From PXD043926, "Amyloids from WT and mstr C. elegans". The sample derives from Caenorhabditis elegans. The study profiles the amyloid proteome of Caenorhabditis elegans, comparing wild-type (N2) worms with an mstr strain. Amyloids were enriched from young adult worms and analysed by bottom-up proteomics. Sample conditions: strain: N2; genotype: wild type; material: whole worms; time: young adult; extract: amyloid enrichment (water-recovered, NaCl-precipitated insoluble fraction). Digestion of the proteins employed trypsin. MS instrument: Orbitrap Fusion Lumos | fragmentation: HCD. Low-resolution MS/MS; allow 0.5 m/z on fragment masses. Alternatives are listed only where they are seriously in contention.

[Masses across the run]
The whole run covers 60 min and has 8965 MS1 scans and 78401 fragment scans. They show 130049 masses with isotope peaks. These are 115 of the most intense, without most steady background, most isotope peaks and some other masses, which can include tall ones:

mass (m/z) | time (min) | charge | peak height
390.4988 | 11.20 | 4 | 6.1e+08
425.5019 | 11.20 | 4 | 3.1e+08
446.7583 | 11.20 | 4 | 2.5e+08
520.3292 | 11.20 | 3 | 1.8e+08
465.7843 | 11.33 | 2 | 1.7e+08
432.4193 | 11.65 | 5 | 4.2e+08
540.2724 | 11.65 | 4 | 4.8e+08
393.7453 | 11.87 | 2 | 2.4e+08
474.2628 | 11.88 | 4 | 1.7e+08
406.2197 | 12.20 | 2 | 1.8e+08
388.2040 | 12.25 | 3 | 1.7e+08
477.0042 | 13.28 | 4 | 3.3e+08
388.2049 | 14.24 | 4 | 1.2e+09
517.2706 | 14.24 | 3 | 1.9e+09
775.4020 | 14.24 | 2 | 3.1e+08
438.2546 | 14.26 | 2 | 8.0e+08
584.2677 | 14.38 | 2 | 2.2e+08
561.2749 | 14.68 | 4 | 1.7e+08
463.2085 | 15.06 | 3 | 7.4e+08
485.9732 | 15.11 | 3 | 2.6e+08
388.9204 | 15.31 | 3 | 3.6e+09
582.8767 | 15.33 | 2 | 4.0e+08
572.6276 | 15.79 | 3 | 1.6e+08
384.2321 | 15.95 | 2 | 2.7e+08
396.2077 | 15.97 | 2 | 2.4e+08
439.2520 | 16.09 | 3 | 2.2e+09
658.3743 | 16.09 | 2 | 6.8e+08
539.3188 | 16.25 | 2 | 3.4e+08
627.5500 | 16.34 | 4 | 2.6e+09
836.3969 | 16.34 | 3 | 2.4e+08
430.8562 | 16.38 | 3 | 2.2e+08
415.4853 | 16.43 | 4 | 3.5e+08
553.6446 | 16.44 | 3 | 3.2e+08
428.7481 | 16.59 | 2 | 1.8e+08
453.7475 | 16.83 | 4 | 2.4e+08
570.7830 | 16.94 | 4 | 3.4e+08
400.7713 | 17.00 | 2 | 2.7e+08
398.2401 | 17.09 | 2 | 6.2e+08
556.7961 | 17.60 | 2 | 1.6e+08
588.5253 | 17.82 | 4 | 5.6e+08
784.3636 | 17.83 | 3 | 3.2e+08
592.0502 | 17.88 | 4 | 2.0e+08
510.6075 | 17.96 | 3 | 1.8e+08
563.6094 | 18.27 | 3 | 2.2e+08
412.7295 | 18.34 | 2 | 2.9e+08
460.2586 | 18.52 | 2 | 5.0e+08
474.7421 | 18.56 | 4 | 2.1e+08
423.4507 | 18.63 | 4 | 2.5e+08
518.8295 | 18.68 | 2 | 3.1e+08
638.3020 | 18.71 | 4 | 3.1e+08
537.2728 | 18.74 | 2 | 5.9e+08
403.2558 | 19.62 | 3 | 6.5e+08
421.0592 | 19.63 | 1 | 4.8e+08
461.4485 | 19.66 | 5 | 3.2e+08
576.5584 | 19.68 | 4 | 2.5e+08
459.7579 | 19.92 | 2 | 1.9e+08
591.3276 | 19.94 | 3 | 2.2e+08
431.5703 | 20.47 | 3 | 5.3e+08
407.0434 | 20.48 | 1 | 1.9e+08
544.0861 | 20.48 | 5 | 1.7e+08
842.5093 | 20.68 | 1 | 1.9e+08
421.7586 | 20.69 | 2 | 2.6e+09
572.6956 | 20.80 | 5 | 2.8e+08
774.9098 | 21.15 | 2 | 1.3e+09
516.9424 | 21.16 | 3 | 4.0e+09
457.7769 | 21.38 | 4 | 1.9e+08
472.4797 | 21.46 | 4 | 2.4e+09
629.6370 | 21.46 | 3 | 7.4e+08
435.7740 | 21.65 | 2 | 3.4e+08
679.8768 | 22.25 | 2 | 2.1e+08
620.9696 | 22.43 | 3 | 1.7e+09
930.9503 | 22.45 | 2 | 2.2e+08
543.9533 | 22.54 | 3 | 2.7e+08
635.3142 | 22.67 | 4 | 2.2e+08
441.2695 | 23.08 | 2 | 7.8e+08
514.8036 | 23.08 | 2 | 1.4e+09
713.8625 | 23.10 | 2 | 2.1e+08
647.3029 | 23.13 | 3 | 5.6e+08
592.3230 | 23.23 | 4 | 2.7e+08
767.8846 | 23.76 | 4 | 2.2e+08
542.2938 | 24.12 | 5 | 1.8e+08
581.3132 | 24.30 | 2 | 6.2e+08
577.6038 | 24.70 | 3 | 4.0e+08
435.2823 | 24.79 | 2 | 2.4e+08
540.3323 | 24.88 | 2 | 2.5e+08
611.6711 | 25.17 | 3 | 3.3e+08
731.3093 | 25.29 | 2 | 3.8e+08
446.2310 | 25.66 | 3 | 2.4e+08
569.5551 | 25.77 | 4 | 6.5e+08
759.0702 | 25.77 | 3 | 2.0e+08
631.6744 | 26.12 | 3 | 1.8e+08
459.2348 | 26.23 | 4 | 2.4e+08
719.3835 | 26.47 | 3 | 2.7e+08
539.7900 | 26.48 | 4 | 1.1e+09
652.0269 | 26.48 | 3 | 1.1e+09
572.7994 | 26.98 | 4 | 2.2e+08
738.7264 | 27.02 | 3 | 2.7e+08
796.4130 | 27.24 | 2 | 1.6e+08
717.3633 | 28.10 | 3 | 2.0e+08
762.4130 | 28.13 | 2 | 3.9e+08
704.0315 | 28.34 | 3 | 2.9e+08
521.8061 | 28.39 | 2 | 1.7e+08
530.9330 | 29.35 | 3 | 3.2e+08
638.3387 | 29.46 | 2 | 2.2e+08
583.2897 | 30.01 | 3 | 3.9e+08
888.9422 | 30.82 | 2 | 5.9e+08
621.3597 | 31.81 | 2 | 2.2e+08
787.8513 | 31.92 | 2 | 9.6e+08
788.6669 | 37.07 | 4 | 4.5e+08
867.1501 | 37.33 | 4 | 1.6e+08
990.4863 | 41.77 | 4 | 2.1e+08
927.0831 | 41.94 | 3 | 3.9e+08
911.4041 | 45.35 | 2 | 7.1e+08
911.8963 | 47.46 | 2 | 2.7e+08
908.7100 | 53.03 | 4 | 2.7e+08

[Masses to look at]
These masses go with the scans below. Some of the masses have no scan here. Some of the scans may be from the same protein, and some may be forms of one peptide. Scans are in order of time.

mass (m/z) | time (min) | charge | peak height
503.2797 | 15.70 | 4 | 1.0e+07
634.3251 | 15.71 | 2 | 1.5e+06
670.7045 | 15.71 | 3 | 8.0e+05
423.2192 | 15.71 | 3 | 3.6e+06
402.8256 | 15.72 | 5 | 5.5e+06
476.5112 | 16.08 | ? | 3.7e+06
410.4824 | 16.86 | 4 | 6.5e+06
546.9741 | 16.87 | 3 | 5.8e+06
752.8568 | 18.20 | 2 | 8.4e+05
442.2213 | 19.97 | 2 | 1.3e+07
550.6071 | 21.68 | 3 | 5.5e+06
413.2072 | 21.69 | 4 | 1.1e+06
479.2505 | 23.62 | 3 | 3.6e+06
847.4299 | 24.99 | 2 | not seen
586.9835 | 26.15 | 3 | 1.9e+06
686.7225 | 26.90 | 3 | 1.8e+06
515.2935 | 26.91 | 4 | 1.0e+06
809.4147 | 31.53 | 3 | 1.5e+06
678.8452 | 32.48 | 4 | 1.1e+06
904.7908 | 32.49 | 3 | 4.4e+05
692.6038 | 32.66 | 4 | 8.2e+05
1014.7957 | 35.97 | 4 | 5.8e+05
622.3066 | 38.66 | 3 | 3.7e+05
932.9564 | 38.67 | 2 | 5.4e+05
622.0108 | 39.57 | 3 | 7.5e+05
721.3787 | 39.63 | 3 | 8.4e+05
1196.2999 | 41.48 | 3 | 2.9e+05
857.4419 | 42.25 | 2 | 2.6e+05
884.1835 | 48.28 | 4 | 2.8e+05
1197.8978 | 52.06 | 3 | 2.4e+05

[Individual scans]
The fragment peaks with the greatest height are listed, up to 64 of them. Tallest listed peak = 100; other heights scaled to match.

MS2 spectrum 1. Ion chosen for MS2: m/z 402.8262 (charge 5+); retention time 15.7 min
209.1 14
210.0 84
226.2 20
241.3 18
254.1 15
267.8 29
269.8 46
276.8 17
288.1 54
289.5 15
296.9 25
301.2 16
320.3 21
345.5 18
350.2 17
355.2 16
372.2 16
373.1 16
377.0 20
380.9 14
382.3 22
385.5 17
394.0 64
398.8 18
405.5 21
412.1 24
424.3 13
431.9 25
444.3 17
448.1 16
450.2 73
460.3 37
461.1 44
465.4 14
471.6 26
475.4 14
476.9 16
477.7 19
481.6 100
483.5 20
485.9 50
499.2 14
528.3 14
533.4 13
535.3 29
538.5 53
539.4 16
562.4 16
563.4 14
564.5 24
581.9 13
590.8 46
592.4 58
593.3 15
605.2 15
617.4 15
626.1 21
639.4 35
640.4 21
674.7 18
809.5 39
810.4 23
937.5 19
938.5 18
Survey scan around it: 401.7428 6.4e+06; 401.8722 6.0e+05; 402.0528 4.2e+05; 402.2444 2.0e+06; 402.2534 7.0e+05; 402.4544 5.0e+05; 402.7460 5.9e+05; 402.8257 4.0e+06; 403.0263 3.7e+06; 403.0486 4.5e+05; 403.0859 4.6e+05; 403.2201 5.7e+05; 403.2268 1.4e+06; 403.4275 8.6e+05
Match: AGSRYQPANKQGLTHLIR [0.99]
What each peak is: {"269.8": "y4^2", "288.1": "y2", "320.3": "y5^2", "372.2": "b4", "380.9": "b7^2", "394.0": "y10^3", "405.5": "y7^2", "450.2": "y12^3", "533.4": "y9^2", "535.3": "b5", "538.5": "y4", "539.4": "y4 isotope", "590.8": "y10^2", "592.4": "b11-18^2", "626.1": "y11^2", "639.4": "y5", "674.7": "y12^2", "809.5": "y7", "810.4": "y7 isotope", "937.5": "y8"}

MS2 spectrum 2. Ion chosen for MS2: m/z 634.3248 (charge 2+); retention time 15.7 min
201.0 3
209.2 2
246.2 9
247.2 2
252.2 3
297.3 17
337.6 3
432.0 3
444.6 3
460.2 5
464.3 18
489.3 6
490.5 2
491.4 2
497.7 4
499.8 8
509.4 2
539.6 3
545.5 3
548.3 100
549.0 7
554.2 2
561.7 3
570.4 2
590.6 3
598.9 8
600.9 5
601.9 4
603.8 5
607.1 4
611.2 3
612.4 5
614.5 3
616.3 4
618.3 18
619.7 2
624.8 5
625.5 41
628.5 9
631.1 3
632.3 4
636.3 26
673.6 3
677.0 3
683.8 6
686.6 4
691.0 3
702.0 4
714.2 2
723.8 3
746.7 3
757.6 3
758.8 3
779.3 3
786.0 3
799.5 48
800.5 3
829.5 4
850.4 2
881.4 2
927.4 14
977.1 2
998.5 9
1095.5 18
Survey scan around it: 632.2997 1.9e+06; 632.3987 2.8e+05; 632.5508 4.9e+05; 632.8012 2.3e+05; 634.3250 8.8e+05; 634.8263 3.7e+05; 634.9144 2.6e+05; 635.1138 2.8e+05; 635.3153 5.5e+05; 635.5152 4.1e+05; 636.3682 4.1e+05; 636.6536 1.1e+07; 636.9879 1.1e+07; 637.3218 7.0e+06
Match: ATPAKYFGGEAR [0.99]
What each peak is: {"246.2": "y2", "252.2": "b3-18", "464.3": "y8^2", "489.3": "y5", "499.8": "y9^2", "548.3": "y10^2", "618.3": "y6-18", "625.5": "prec-18^2", "632.3": "b6", "636.3": "y6", "799.5": "y7", "800.5": "y7 isotope", "927.4": "y8", "998.5": "y9", "1095.5": "y10"}

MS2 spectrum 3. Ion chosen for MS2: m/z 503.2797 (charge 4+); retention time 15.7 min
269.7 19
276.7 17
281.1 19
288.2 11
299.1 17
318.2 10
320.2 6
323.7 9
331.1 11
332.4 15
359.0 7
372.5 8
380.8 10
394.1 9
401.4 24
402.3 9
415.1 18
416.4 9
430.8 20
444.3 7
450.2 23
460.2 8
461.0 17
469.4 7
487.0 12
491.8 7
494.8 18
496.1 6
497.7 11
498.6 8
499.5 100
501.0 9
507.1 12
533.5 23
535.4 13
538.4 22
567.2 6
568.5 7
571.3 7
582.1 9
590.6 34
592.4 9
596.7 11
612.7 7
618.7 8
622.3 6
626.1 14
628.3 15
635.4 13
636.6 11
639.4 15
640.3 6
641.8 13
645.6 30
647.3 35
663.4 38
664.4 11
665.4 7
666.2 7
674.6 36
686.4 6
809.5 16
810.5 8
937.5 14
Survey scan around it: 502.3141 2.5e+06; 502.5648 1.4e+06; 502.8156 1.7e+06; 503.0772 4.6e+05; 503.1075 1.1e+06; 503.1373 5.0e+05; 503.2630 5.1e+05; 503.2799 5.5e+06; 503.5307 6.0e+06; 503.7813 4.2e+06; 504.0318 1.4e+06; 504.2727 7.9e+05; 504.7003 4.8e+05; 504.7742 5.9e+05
Same neutral mass as scan 1, in a different charge state and at about the same time. Recurring here: scan 1's y5, y5^2, y7, y8, y9^2, y10^2, y11^2 and y12^2.
Match: AGSRYQPANKQGLTHLIR [0.99]
What each peak is: {"269.7": "y4^2", "288.2": "y2", "320.2": "y5^2", "332.4": "b6^2", "380.8": "b7^2", "401.4": "y3", "402.3": "y3 isotope", "416.4": "b8^2", "469.4": "y8^2", "533.5": "y9^2", "535.4": "b5", "538.4": "y4", "590.6": "y10^2", "626.1": "y11^2", "639.4": "y5", "640.3": "y5 isotope", "647.3": "y17^3", "663.4": "b6", "664.4": "b6 isotope", "674.6": "y12^2", "686.4": "b13^2", "809.5": "y7", "810.5": "y7 isotope", "937.5": "y8"}

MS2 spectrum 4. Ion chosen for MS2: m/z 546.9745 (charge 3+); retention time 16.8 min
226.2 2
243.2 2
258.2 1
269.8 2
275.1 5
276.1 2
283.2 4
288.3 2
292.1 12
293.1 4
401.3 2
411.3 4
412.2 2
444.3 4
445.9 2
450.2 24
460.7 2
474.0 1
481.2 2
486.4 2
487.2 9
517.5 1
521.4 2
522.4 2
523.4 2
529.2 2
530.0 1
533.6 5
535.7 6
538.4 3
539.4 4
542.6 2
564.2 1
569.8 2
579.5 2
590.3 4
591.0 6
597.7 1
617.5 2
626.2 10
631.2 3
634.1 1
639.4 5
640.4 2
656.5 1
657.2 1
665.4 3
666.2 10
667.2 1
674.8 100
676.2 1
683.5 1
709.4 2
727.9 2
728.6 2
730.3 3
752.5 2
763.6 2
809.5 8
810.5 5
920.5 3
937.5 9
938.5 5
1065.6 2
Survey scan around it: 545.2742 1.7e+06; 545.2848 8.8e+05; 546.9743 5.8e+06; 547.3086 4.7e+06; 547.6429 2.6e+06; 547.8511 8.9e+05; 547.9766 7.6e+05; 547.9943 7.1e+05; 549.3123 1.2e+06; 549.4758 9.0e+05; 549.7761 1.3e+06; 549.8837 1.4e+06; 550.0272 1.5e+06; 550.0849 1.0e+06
Against scan 3, this peptide measures about 371.19 Da lighter. Recurring here: that scan's y4, y5, y7, y8, y9^2, y10^2, y11^2 and y12^2. Shifted by that mass: that scan's b6 to 292.1 (b2 here).
Match: YQPANKQGLTHLIR [0.99]
What each peak is: {"275.1": "b2-17", "292.1": "b2", "401.3": "y3", "450.2": "y12^3", "533.6": "y9^2", "538.4": "y4", "590.3": "y10^2", "626.2": "y11^2", "639.4": "y5", "640.4": "y5 isotope", "665.4": "y12-18^2", "666.2": "y12-17^2", "674.8": "y12^2", "809.5": "y7", "810.5": "y7 isotope", "920.5": "y8-17", "937.5": "y8", "938.5": "y8 isotope"}

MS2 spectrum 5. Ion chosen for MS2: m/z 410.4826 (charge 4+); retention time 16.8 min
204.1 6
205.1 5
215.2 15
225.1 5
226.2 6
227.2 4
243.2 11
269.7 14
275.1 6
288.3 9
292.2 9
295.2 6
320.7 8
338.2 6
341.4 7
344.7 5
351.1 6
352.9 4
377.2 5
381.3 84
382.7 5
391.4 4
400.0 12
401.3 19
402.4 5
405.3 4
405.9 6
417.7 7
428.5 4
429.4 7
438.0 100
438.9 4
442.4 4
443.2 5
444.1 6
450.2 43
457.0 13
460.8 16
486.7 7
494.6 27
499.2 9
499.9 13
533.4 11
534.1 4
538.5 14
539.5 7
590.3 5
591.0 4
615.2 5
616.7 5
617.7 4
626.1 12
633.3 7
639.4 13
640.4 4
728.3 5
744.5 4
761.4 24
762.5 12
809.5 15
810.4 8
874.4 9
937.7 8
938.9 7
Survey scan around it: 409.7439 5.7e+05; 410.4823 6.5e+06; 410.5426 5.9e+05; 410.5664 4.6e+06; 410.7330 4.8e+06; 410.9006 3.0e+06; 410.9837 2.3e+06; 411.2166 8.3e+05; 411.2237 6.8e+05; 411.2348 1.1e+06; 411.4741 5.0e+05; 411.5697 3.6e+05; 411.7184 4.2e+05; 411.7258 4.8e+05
The same neutral mass as scan 4, at another charge and at about the same time. Recurring here: that scan's y3, y4, y5, y7, y8, y9^2, y11^2 and y12^3.
Match: YQPANKQGLTHLIR [0.99]
What each peak is: {"269.7": "y4^2", "288.3": "y2", "292.2": "b2", "401.3": "y3", "402.4": "y3 isotope", "442.4": "b4-18", "443.2": "b4-17", "450.2": "y12^3", "533.4": "y9^2", "538.5": "y4", "539.5": "y4 isotope", "626.1": "y11^2", "639.4": "y5", "640.4": "y5 isotope", "809.5": "y7", "810.4": "y7 isotope", "937.7": "y8"}

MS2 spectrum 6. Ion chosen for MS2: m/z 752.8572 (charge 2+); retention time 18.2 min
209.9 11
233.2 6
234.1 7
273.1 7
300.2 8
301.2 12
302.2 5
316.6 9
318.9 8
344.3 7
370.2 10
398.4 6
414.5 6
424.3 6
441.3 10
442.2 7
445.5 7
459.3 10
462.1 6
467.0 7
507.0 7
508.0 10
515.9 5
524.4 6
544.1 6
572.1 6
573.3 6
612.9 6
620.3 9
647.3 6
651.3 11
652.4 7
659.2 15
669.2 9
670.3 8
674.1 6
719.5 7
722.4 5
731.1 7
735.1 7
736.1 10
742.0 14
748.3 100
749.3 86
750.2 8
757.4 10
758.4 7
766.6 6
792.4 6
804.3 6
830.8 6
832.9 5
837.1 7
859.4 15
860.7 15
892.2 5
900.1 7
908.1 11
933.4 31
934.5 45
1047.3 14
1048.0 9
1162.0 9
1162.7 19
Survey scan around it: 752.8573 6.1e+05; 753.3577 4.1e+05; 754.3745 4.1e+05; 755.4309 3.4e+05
Match: ASGQDLGQPGSC(+57.02)LSK [0.99]
What each peak is: {"234.1": "y2", "344.3": "b4", "441.3": "b5-18", "459.3": "b5", "651.3": "y6", "748.3": "y7", "757.4": "b8", "859.4": "y8-17", "933.4": "y9"}

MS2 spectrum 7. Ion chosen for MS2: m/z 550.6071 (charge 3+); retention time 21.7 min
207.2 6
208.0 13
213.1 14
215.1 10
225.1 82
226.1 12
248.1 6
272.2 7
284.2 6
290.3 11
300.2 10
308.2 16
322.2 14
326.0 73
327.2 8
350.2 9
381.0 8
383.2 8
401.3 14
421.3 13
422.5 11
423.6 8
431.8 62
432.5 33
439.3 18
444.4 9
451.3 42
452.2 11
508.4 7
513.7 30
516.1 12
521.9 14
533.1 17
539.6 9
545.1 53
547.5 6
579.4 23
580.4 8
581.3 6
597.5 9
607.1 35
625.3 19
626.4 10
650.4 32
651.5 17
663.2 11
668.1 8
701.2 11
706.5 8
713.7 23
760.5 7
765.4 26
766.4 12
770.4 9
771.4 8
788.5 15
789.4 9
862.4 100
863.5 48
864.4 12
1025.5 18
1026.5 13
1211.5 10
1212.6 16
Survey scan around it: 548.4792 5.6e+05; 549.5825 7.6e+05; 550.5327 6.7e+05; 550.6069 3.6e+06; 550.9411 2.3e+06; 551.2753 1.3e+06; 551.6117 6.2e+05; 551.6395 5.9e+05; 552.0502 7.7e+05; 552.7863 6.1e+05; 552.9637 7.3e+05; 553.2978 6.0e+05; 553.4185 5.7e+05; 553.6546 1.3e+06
Match: SHTIWYPDAKFER [0.99]
What each peak is: {"207.2": "b2-18", "225.1": "b2", "290.3": "y4^2", "308.2": "b3-18", "326.0": "y5^2 or b3", "383.2": "y6^2", "421.3": "b4-18", "431.8": "y7^2", "439.3": "b4", "451.3": "y3", "452.2": "y3 isotope", "513.7": "y8^2", "521.9": "y12^3", "579.4": "y4", "580.4": "y4 isotope", "625.3": "b5", "626.4": "b5 isotope", "650.4": "y5", "651.5": "y5 isotope", "663.2": "y10^2", "713.7": "y11^2", "765.4": "y6", "766.4": "y6 isotope", "788.5": "b6", "789.4": "b6 isotope", "862.4": "y7", "863.5": "y7 isotope", "1025.5": "y8", "1026.5": "y8 isotope", "1211.5": "y9"}

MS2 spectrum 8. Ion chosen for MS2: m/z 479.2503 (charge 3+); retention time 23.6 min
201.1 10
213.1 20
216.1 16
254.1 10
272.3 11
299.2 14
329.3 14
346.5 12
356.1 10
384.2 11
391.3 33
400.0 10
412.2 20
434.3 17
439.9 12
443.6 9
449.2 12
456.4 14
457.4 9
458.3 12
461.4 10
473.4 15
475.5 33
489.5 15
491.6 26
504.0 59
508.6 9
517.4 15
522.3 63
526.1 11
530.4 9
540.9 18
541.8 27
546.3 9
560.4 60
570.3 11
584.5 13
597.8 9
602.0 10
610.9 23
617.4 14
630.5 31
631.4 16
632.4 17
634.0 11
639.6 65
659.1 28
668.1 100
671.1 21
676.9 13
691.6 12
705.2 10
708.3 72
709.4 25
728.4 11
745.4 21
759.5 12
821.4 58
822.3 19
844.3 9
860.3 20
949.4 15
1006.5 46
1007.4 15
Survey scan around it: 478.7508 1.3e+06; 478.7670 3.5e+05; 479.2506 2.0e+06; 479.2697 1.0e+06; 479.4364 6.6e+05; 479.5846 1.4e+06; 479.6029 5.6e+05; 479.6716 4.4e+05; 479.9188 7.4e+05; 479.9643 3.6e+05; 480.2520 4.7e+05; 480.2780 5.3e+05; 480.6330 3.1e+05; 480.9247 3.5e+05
Match: TGGTLGKLWMSER [0.99]
What each peak is: {"216.1": "b3", "299.2": "b7-18^2 or b4-18", "391.3": "y3", "412.2": "b5-18", "473.4": "prec-18^3", "475.5": "y7^2", "504.0": "y8^2", "522.3": "y4", "560.4": "y9^2", "610.9": "y10^2", "630.5": "y11-18^2", "639.6": "y11^2", "668.1": "y12^2", "708.3": "y5", "709.4": "y5 isotope", "728.4": "b8", "821.4": "y6", "822.3": "y6 isotope", "1006.5": "y8", "1007.4": "y8 isotope"}

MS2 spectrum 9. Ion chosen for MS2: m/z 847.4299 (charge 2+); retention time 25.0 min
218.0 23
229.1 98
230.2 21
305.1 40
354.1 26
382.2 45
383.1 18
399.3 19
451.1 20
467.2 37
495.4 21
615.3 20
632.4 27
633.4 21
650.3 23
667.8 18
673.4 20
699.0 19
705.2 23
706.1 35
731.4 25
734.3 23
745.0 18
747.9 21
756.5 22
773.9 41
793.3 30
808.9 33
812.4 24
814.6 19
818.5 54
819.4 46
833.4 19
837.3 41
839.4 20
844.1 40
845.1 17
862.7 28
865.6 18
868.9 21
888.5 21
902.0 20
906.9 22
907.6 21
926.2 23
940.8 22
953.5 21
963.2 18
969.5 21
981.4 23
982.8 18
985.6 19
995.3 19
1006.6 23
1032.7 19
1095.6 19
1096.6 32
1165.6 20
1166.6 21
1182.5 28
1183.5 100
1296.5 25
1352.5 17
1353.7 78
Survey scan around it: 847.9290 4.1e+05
Match: NGGLGLSNYSVNNVSAK [0.99]
What each peak is: {"218.0": "y2", "229.1": "b3", "305.1": "y3", "382.2": "b5-17", "399.3": "b5", "495.4": "b6-17", "615.3": "y6-17", "632.4": "y6", "731.4": "y7", "818.5": "y8", "981.4": "y9", "1095.6": "y10", "1165.6": "y11-17", "1182.5": "y11", "1352.5": "y13"}

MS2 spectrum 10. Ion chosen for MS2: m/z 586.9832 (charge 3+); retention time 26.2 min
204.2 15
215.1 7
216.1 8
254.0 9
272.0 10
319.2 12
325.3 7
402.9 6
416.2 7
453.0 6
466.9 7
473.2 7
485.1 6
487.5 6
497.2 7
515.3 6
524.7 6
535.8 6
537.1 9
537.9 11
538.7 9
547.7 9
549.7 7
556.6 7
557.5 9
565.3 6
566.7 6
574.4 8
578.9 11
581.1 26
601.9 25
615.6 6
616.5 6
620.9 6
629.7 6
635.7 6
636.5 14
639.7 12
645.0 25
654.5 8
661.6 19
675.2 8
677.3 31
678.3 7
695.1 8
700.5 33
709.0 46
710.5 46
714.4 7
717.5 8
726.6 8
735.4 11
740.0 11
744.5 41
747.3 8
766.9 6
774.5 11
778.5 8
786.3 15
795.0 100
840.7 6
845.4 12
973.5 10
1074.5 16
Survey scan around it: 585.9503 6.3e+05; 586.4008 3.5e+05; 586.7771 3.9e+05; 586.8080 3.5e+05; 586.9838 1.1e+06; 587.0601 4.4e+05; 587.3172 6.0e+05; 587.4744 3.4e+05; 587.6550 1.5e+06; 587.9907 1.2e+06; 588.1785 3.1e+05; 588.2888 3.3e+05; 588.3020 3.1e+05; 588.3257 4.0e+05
Match: AVTAQDVTQALSRVN(+0.98)GK [0.98]
What each peak is: {"204.2": "y2", "254.0": "b3-18", "272.0": "b3", "319.2": "y3", "487.5": "y9^2", "537.9": "y10^2", "574.4": "y5", "581.1": "prec-18^3", "645.0": "y12^2", "661.6": "y6", "709.0": "y13^2", "735.4": "y14-18^2", "744.5": "y14^2", "774.5": "y7", "778.5": "b15^2", "786.3": "b8", "795.0": "y15^2", "845.4": "y8", "973.5": "y9", "1074.5": "y10"}

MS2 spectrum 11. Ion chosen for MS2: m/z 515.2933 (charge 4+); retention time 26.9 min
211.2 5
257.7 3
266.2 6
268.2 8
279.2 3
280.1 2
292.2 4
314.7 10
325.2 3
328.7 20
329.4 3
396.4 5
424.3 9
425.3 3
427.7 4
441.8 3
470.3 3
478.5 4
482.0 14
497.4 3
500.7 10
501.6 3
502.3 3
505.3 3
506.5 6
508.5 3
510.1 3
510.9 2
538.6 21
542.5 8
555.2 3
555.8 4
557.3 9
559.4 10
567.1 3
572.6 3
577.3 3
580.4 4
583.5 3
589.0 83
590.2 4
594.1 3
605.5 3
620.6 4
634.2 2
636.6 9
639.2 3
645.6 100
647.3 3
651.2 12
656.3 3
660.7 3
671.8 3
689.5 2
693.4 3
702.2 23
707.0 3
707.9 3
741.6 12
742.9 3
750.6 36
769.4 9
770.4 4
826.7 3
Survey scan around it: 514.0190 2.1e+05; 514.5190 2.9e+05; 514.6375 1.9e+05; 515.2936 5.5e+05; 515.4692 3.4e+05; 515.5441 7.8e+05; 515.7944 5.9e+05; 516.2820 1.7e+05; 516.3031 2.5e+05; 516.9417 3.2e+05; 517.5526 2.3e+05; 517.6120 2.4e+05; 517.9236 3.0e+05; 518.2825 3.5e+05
Match: YKPAVPILTISRDVAVC(+57.02)R [0.99]
What each peak is: {"292.2": "b2", "328.7": "b6^2", "482.0": "y8^2", "500.7": "y13^3", "505.3": "y4", "538.6": "y9^2", "542.5": "b15^3 or b5-17", "559.4": "b5", "589.0": "y10^2", "636.6": "y11-18^2", "645.6": "y11^2", "656.3": "b6", "702.2": "y12^2", "750.6": "y13^2", "769.4": "b7", "770.4": "b7 isotope"}

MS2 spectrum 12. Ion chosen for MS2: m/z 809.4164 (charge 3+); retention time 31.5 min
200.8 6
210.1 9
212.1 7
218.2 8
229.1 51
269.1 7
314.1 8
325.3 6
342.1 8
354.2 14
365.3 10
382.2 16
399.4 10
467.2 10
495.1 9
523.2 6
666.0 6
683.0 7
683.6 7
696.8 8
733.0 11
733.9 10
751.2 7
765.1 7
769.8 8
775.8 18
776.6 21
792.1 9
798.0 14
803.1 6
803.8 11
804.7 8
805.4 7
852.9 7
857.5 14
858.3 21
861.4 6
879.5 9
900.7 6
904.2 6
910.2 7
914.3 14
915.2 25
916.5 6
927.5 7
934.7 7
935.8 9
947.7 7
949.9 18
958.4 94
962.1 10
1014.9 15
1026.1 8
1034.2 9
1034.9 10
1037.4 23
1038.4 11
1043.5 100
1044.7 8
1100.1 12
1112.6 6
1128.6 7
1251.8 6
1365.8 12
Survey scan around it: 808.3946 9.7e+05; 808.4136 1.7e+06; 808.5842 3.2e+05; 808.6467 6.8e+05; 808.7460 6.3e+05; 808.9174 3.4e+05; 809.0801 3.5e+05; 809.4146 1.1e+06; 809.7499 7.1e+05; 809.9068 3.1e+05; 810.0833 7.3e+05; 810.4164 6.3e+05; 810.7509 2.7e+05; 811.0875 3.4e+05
Relative to scan 9, this peptide measures about 732.38 Da heavier. The peaks in common include scan 9's b3, b5 and y2. Moved by the same mass: that scan's y3 to 1037.4 (y10 here).
Match: NGGLGLSNYSVNNVSAKDLSAFAK [0.99]
What each peak is: {"212.1": "b3-17", "218.2": "y2", "229.1": "b3", "325.3": "b4-17", "342.1": "b4", "365.3": "y3", "382.2": "b5-17", "399.4": "b5", "523.2": "y5", "683.0": "y13^2", "775.8": "y15^2", "803.8": "prec-18^3", "857.5": "y16^2", "858.3": "b9-18", "861.4": "y8-18", "879.5": "y8", "958.4": "y18^2", "1014.9": "y19^2", "1034.2": "y20-18^2", "1037.4": "y10", "1038.4": "y10 isotope", "1043.5": "y20^2"}

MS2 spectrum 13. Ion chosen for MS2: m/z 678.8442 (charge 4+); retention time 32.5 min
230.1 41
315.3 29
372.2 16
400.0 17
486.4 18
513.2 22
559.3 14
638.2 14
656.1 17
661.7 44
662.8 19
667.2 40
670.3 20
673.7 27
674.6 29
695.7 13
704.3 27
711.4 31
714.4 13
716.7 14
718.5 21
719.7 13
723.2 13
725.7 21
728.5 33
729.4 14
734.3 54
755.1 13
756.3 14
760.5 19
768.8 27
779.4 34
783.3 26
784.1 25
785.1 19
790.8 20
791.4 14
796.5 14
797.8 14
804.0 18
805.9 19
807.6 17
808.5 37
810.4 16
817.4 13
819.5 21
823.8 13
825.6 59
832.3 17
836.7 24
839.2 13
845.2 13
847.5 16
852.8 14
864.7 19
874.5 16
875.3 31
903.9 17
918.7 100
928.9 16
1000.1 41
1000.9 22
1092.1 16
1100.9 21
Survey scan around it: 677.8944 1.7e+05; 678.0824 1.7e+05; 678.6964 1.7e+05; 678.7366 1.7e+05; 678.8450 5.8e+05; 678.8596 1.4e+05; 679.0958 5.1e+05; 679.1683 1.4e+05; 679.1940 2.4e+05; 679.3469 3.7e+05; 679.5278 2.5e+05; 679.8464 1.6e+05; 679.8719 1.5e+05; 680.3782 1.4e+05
Against scan 12, this peptide measures about 286.12 Da heavier. Shifted by that mass, divided by the ion's charge: that scan's y13^2 to 825.6 (y15^2 here), y15^2 to 918.7 (y17^2 here), y16^2 to 1000.1 (y18^2 here).
Match: N(+0.98)GGLGLSNYSVNNVSAKDLSAFAKER [0.90]
What each peak is: {"230.1": "b3", "513.2": "b6", "667.2": "y18^3", "674.6": "prec-18^4", "711.4": "y13^2", "714.4": "b8", "734.3": "y20^3", "768.8": "y14^2", "808.5": "y7", "825.6": "y15^2", "839.2": "b17^2", "875.3": "y16^2", "918.7": "y17^2", "1000.1": "y18^2", "1100.9": "y20^2"}

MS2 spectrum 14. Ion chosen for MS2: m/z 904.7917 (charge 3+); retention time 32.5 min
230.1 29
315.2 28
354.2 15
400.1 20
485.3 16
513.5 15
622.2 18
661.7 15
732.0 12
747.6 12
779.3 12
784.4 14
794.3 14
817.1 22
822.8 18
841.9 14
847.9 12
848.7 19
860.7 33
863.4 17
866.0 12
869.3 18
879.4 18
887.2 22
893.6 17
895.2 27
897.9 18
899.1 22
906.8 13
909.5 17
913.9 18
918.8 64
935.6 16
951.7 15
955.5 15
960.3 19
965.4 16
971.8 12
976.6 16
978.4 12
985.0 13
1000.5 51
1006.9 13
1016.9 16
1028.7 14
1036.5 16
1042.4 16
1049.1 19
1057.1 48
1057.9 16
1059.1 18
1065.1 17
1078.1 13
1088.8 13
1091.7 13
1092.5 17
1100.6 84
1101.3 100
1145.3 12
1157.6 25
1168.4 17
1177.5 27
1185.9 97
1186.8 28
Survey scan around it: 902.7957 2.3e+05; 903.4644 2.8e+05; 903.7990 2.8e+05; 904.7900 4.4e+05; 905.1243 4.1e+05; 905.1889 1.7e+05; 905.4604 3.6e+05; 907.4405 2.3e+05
Same neutral mass as scan 13, at another charge and at about the same time. The peaks in common include that scan's b3, y17^2, y18^2 and y20^2.
Match: N(+0.98)GGLGLSNYSVNNVSAKDLSAFAKER [0.85]
What each peak is: {"230.1": "b3", "400.1": "b5", "485.3": "y4-18 or a6", "899.1": "prec-18^3", "918.8": "y17^2", "1000.5": "y18^2", "1036.5": "y9", "1057.1": "y19^2", "1100.6": "y20^2", "1177.5": "b12", "1185.9": "y22^2"}

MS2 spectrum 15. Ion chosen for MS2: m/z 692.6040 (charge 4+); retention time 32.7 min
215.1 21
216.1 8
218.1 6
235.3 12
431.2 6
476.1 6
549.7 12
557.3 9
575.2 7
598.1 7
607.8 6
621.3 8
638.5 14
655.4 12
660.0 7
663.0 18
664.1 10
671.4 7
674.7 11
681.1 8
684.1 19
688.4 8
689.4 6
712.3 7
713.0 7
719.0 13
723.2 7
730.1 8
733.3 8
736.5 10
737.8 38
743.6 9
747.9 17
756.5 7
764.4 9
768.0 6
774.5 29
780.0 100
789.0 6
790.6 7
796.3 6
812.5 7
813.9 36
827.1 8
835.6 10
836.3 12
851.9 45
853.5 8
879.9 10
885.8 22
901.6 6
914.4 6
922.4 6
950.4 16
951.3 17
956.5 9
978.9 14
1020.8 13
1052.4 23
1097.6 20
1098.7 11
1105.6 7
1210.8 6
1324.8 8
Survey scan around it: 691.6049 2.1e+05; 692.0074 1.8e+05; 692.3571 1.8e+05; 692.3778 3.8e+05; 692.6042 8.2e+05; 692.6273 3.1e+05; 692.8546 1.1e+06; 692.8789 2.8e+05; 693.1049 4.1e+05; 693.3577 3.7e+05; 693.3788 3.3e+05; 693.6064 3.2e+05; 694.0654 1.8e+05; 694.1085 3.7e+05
Match: LTTDPHFSESGTAVNLFVDYKNIAK [0.99]
What each peak is: {"215.1": "b2", "218.1": "y2", "431.2": "b4", "663.0": "y11^2", "688.4": "prec-18^4", "712.3": "y12^2", "736.5": "y6", "747.9": "y13^2", "812.5": "b7", "827.1": "y15^2 or b16-18^2", "836.3": "b16^2", "851.9": "y23^3", "950.4": "y8", "978.9": "y18^2", "1052.4": "y19^2", "1097.6": "y9", "1098.7": "y9 isotope", "1210.8": "y10", "1324.8": "y11"}

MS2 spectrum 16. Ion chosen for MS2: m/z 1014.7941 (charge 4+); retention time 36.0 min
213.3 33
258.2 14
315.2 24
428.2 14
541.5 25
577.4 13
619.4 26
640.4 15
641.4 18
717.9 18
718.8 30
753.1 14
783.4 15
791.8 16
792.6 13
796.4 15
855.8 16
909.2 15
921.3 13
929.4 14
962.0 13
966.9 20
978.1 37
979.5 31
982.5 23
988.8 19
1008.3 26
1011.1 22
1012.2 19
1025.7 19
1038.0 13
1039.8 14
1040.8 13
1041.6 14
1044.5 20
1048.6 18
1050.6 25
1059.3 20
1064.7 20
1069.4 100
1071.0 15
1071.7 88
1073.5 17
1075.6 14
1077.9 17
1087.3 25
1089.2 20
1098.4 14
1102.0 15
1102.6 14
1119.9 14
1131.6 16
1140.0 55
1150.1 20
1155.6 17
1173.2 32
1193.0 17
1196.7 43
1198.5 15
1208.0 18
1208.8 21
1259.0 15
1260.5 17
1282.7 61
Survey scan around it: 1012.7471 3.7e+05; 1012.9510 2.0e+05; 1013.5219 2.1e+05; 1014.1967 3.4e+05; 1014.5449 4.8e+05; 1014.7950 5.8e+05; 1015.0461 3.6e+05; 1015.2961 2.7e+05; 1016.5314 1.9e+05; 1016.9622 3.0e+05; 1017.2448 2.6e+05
Match: LVAGEAVLVGVNVDHDTLVQAGSTQFPLAQNQPAKATPAK selected as M+1 [0.80]
What each peak is: {"213.3": "b2", "315.2": "y3", "541.5": "b6", "577.4": "y11^2", "640.4": "b7", "718.8": "y21^3", "783.4": "y8", "855.8": "y16^2 or y25-18^3", "978.1": "y19^2", "1025.7": "y10", "1077.9": "y21^2", "1102.0": "y32^3"}

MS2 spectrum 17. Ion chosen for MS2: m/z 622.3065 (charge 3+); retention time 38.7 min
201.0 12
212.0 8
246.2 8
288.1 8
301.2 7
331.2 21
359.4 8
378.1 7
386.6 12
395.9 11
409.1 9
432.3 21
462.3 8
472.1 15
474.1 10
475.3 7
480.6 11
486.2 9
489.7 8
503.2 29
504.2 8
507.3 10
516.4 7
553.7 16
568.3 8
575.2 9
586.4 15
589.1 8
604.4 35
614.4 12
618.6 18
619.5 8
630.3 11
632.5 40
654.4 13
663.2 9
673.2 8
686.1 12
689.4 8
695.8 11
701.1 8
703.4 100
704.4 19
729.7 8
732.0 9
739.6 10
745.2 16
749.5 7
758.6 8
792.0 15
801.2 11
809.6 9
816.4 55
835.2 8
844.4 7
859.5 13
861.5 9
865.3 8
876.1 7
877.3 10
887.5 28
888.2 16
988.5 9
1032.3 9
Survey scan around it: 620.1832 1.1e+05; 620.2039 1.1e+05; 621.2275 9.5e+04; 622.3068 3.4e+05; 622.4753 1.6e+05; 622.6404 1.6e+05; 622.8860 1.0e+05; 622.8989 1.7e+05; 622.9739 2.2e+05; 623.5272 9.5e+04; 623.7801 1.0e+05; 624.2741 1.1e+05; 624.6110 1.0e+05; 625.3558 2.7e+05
Match: AVC(+57.02)MLSNTTAIAEAWAR [0.99]
What each peak is: {"246.2": "y2", "331.2": "b3", "432.3": "y3", "462.3": "b4", "489.7": "b9^2", "503.2": "y4", "504.2": "y4 isotope", "516.4": "b10-18^2", "575.2": "b5", "614.4": "y5-18", "632.5": "y5", "703.4": "y6", "704.4": "y6 isotope", "816.4": "y7", "887.5": "y8", "988.5": "y9"}

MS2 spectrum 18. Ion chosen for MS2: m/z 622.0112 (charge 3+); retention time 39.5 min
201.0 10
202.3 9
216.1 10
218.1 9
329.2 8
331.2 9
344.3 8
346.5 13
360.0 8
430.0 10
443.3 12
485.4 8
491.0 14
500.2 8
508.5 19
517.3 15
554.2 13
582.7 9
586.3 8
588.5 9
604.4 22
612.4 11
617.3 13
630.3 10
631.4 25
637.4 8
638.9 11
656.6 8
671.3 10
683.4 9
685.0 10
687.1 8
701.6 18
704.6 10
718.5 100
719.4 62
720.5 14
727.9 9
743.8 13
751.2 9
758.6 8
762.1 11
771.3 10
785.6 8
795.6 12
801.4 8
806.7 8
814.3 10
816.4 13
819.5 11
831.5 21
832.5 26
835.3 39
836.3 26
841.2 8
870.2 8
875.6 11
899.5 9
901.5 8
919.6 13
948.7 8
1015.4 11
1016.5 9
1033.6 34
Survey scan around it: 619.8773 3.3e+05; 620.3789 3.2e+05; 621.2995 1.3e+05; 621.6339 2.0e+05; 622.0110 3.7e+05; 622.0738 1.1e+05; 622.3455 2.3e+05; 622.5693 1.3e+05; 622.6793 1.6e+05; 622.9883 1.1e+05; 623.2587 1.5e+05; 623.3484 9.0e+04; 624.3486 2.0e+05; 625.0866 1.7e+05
Match: SGAFKDLLSNISNSVLAK [0.99]
What each peak is: {"216.1": "b3", "218.1": "y2", "331.2": "y3", "617.3": "b12^2", "631.4": "y6", "718.5": "y7", "758.6": "b15-18^2", "831.5": "y8", "832.5": "b8", "901.5": "b9-18", "919.6": "b9", "1033.6": "b10"}

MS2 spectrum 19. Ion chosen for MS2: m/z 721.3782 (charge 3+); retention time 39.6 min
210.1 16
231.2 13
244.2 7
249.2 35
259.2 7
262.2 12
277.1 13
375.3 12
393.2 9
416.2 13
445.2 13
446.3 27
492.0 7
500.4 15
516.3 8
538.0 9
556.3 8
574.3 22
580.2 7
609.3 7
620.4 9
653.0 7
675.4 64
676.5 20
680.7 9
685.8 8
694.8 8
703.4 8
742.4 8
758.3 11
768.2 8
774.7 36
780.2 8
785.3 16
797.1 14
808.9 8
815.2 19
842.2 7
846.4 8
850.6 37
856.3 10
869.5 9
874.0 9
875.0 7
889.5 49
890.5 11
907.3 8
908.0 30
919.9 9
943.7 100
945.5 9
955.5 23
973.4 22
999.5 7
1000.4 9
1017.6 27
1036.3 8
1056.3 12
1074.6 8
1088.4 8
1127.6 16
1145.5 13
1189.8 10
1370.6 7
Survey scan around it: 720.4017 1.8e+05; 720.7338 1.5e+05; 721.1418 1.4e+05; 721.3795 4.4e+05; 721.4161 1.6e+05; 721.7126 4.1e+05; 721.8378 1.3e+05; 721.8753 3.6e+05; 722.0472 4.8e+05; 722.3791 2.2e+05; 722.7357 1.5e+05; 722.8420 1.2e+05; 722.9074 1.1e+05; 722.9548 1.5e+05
Match: EFADAIRAVTAQDVTQALSR [0.99]
What each peak is: {"244.2": "y2-18", "249.2": "a2", "259.2": "b2-18", "262.2": "y2", "277.1": "b2", "375.3": "y3", "445.2": "b4-18 or y8^2", "446.3": "y4", "516.3": "b5-18", "538.0": "b10^2", "556.3": "y5-18", "574.3": "y5", "675.4": "y6", "676.5": "y6 isotope", "680.7": "y13^2", "685.8": "b13-18^2", "694.8": "b13^2", "758.3": "y14^2", "785.3": "b7-18", "815.2": "y15^2", "846.4": "a8", "850.6": "y16^2", "889.5": "y8", "890.5": "y8 isotope", "908.0": "y17^2", "943.7": "y18^2", "945.5": "a9", "955.5": "b9-18", "973.4": "b9", "999.5": "y9-18", "1000.4": "y9-17", "1074.6": "b10", "1127.6": "b11-18", "1145.5": "b11", "1370.6": "b13-18"}

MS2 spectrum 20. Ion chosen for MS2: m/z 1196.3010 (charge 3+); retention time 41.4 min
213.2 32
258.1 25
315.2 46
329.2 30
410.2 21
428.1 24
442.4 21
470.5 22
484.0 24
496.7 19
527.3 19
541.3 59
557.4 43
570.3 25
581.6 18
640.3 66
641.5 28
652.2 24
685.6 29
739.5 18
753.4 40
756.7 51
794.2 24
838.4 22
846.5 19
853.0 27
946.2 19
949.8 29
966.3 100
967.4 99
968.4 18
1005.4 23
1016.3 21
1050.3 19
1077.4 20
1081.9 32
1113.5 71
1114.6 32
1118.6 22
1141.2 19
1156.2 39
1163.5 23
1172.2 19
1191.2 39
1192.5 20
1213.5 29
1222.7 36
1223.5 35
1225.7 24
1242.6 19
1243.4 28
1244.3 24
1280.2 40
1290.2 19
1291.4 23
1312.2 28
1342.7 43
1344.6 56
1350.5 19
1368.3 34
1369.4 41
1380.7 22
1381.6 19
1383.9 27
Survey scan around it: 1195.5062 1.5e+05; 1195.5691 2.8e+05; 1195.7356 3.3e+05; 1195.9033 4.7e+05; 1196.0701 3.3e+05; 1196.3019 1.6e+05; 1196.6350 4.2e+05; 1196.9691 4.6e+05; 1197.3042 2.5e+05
Match: LVAGEAVLVGVNVDHDTLVQAGSTQFPLAQNQPAK [0.90]
What each peak is: {"213.2": "b2", "315.2": "y3", "484.0": "y9^2", "541.3": "b6", "557.4": "y5", "640.3": "b7", "641.5": "b7 isotope", "753.4": "b8", "949.8": "y18^2", "1113.5": "y10", "1114.6": "y10 isotope", "1290.2": "y24^2", "1342.7": "y12", "1368.3": "y26^2"}

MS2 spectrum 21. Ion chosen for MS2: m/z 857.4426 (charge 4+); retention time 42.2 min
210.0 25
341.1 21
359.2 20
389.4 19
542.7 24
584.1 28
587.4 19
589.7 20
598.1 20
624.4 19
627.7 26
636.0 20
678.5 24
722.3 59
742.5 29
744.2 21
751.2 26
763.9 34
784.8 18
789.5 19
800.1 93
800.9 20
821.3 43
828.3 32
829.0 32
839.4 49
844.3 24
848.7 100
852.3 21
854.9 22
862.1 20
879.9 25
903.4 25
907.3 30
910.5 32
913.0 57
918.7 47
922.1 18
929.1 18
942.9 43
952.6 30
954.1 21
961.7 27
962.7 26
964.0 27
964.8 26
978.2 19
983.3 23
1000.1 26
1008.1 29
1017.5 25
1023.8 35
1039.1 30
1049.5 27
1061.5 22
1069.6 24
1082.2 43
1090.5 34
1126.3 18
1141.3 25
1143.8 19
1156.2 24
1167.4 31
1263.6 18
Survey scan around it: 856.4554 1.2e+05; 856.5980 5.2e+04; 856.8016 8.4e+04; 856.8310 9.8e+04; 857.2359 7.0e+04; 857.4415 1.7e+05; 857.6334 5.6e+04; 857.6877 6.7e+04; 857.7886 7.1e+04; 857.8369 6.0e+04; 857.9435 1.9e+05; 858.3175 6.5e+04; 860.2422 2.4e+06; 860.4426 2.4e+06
Match: unknown

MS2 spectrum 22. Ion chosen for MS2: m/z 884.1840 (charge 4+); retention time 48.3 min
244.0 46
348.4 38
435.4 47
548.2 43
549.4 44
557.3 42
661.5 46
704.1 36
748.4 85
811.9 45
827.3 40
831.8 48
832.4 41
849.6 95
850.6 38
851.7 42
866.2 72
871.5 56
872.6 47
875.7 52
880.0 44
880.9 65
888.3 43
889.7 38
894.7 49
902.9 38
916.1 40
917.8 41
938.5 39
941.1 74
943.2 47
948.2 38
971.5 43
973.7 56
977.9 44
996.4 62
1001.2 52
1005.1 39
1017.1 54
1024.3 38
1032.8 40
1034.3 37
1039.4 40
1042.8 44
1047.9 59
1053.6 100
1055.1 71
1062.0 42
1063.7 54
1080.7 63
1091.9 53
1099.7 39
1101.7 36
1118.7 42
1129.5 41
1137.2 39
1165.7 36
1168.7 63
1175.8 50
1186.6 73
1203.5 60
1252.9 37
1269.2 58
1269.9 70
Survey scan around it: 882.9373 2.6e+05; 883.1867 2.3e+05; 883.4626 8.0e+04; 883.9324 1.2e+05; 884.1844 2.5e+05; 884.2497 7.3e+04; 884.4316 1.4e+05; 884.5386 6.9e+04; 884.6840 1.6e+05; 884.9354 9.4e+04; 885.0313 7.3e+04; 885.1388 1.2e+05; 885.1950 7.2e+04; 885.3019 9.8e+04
Match: RLADNC(+57.02)TGLQGFLVFHSFGGGTGSGFTSLLMER selected as M+1 [0.90]
What each peak is: {"435.4": "y3", "548.2": "y4", "661.5": "y5", "748.4": "y6", "849.6": "y7", "850.6": "y7 isotope", "888.3": "b8", "996.4": "y8", "1032.8": "b18^2", "1053.6": "y9", "1129.5": "b10", "1168.7": "b22^2", "1186.6": "b11", "1269.2": "b25^2"}

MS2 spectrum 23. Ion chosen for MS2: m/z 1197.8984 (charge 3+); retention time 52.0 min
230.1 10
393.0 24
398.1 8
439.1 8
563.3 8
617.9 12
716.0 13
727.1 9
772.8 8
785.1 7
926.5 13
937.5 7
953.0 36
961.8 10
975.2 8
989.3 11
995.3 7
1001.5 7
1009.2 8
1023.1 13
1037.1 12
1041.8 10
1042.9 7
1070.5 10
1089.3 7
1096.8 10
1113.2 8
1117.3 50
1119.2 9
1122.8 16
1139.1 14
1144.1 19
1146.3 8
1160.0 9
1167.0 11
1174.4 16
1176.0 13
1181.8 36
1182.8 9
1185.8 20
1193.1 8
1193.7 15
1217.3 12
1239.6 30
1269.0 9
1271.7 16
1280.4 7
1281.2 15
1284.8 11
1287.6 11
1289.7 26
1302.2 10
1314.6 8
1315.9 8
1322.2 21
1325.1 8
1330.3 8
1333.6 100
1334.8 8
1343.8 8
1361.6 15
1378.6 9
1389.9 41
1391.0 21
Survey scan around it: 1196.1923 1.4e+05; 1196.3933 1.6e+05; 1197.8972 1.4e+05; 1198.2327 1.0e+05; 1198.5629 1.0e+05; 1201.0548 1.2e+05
Match: NDYSFWLSTDEPMTPMMNPVTGTAIRPYISR selected as M+1 [0.90]
What each peak is: {"230.1": "b2", "393.0": "b3", "617.9": "y11^2", "716.0": "y13^2", "772.8": "y14^2", "785.1": "a6", "926.5": "b7", "953.0": "y17^2", "975.2": "y8", "995.3": "b8-18", "1117.3": "y20^2", "1181.8": "y21^2", "1280.4": "y23-18^2", "1289.7": "y23^2", "1333.6": "y12", "1334.8": "y12 isotope", "1343.8": "b24^2", "1389.9": "y25^2"}

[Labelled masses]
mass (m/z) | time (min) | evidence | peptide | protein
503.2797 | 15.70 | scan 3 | AGSRYQPANKQGLTHLIR | ucr-2.1
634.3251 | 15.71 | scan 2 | ATPAKYFGGEAR | ucr-2.1
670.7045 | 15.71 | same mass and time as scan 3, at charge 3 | AGSRYQPANKQGLTHLIR | ucr-2.1
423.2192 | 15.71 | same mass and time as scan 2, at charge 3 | ATPAKYFGGEAR | ucr-2.1
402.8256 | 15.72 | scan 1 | AGSRYQPANKQGLTHLIR | ucr-2.1
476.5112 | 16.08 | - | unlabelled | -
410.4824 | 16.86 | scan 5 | YQPANKQGLTHLIR | ucr-2.1
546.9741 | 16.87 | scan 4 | YQPANKQGLTHLIR | ucr-2.1
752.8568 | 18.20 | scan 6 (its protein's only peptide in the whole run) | ASGQDLGQPGSC(+57.02)LSK | emb-9 (rests on one peptide)
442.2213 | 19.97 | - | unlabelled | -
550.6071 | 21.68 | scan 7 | SHTIWYPDAKFER | gas-1
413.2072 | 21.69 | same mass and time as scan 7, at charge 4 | SHTIWYPDAKFER | gas-1
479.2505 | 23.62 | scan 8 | TGGTLGKLWMSER | gas-1
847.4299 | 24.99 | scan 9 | NGGLGLSNYSVNNVSAK | ucr-2.1
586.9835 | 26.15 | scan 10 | AVTAQDVTQALSRVN(+0.98)GK | ucr-2.1
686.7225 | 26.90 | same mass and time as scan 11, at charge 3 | YKPAVPILTISRDVAVC(+57.02)R | pyk-1
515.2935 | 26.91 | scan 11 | YKPAVPILTISRDVAVC(+57.02)R | pyk-1
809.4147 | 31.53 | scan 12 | NGGLGLSNYSVNNVSAKDLSAFAK | ucr-2.1
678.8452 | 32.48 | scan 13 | N(+0.98)GGLGLSNYSVNNVSAKDLSAFAKER | ucr-2.1
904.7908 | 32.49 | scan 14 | N(+0.98)GGLGLSNYSVNNVSAKDLSAFAKER | ucr-2.1
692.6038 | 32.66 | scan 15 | LTTDPHFSESGTAVNLFVDYKNIAK | pyk-1
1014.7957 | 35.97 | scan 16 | LVAGEAVLVGVNVDHDTLVQAGSTQFPLAQNQPAKATPAK selected as M+1 (uncertain) | ucr-2.1, if the peptide is right
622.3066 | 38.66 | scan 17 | AVC(+57.02)MLSNTTAIAEAWAR | mec-12 (or a close relative)
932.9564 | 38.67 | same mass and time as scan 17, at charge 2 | AVC(+57.02)MLSNTTAIAEAWAR | mec-12 (or a close relative)
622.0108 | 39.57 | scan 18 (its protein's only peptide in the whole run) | SGAFKDLLSNISNSVLAK | tsfm-1 (rests on one peptide)
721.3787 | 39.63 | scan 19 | EFADAIRAVTAQDVTQALSR | ucr-2.1
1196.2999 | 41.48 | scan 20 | LVAGEAVLVGVNVDHDTLVQAGSTQFPLAQNQPAK | ucr-2.1
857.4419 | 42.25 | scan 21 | unlabelled | -
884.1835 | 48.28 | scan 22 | RLADNC(+57.02)TGLQGFLVFHSFGGGTGSGFTSLLMER selected as M+1 | mec-12
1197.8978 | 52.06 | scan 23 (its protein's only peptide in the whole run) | NDYSFWLSTDEPMTPMMNPVTGTAIRPYISR selected as M+1 | emb-9 (rests on one peptide)

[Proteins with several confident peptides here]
- Scans 1, 2, 3, 4, 5, 9, 10, 12, 13, 14, 19 and 20: 9 peptides of Peptidase_M16 domain-containing protein (ucr-2.1, G5EDD1). These scans cover residues 68-85, 183-255 and 383-406 of its 424 residues. Scan 16 may belong here too.
- Scans 6 and 23: 2 peptides of Collagen alpha-1(IV) chain (emb-9, P17139). These scans cover residues 1572-1586 and 1607-1637 of its 1759 residues.
- Scans 7 and 8: 2 peptides of Probable NADH dehydrogenase [ubiquinone] iron-sulfur protein 2, mitochondrial (gas-1, Q93873). These scans cover residues 32-44 and 48-60 of its 482 residues.
- Scans 11 and 15: 2 peptides of Pyruvate kinase (pyk-1, B7WNA0). These scans cover residues 524-548 and 826-843 of its 913 residues.
- Scans 17 and 22: 2 peptides of Tubulin alpha-3 chain (mec-12, P91910). These scans cover residues 124-156 and 374-390 of its 450 residues. 1 of the peptides could also come from a close relative.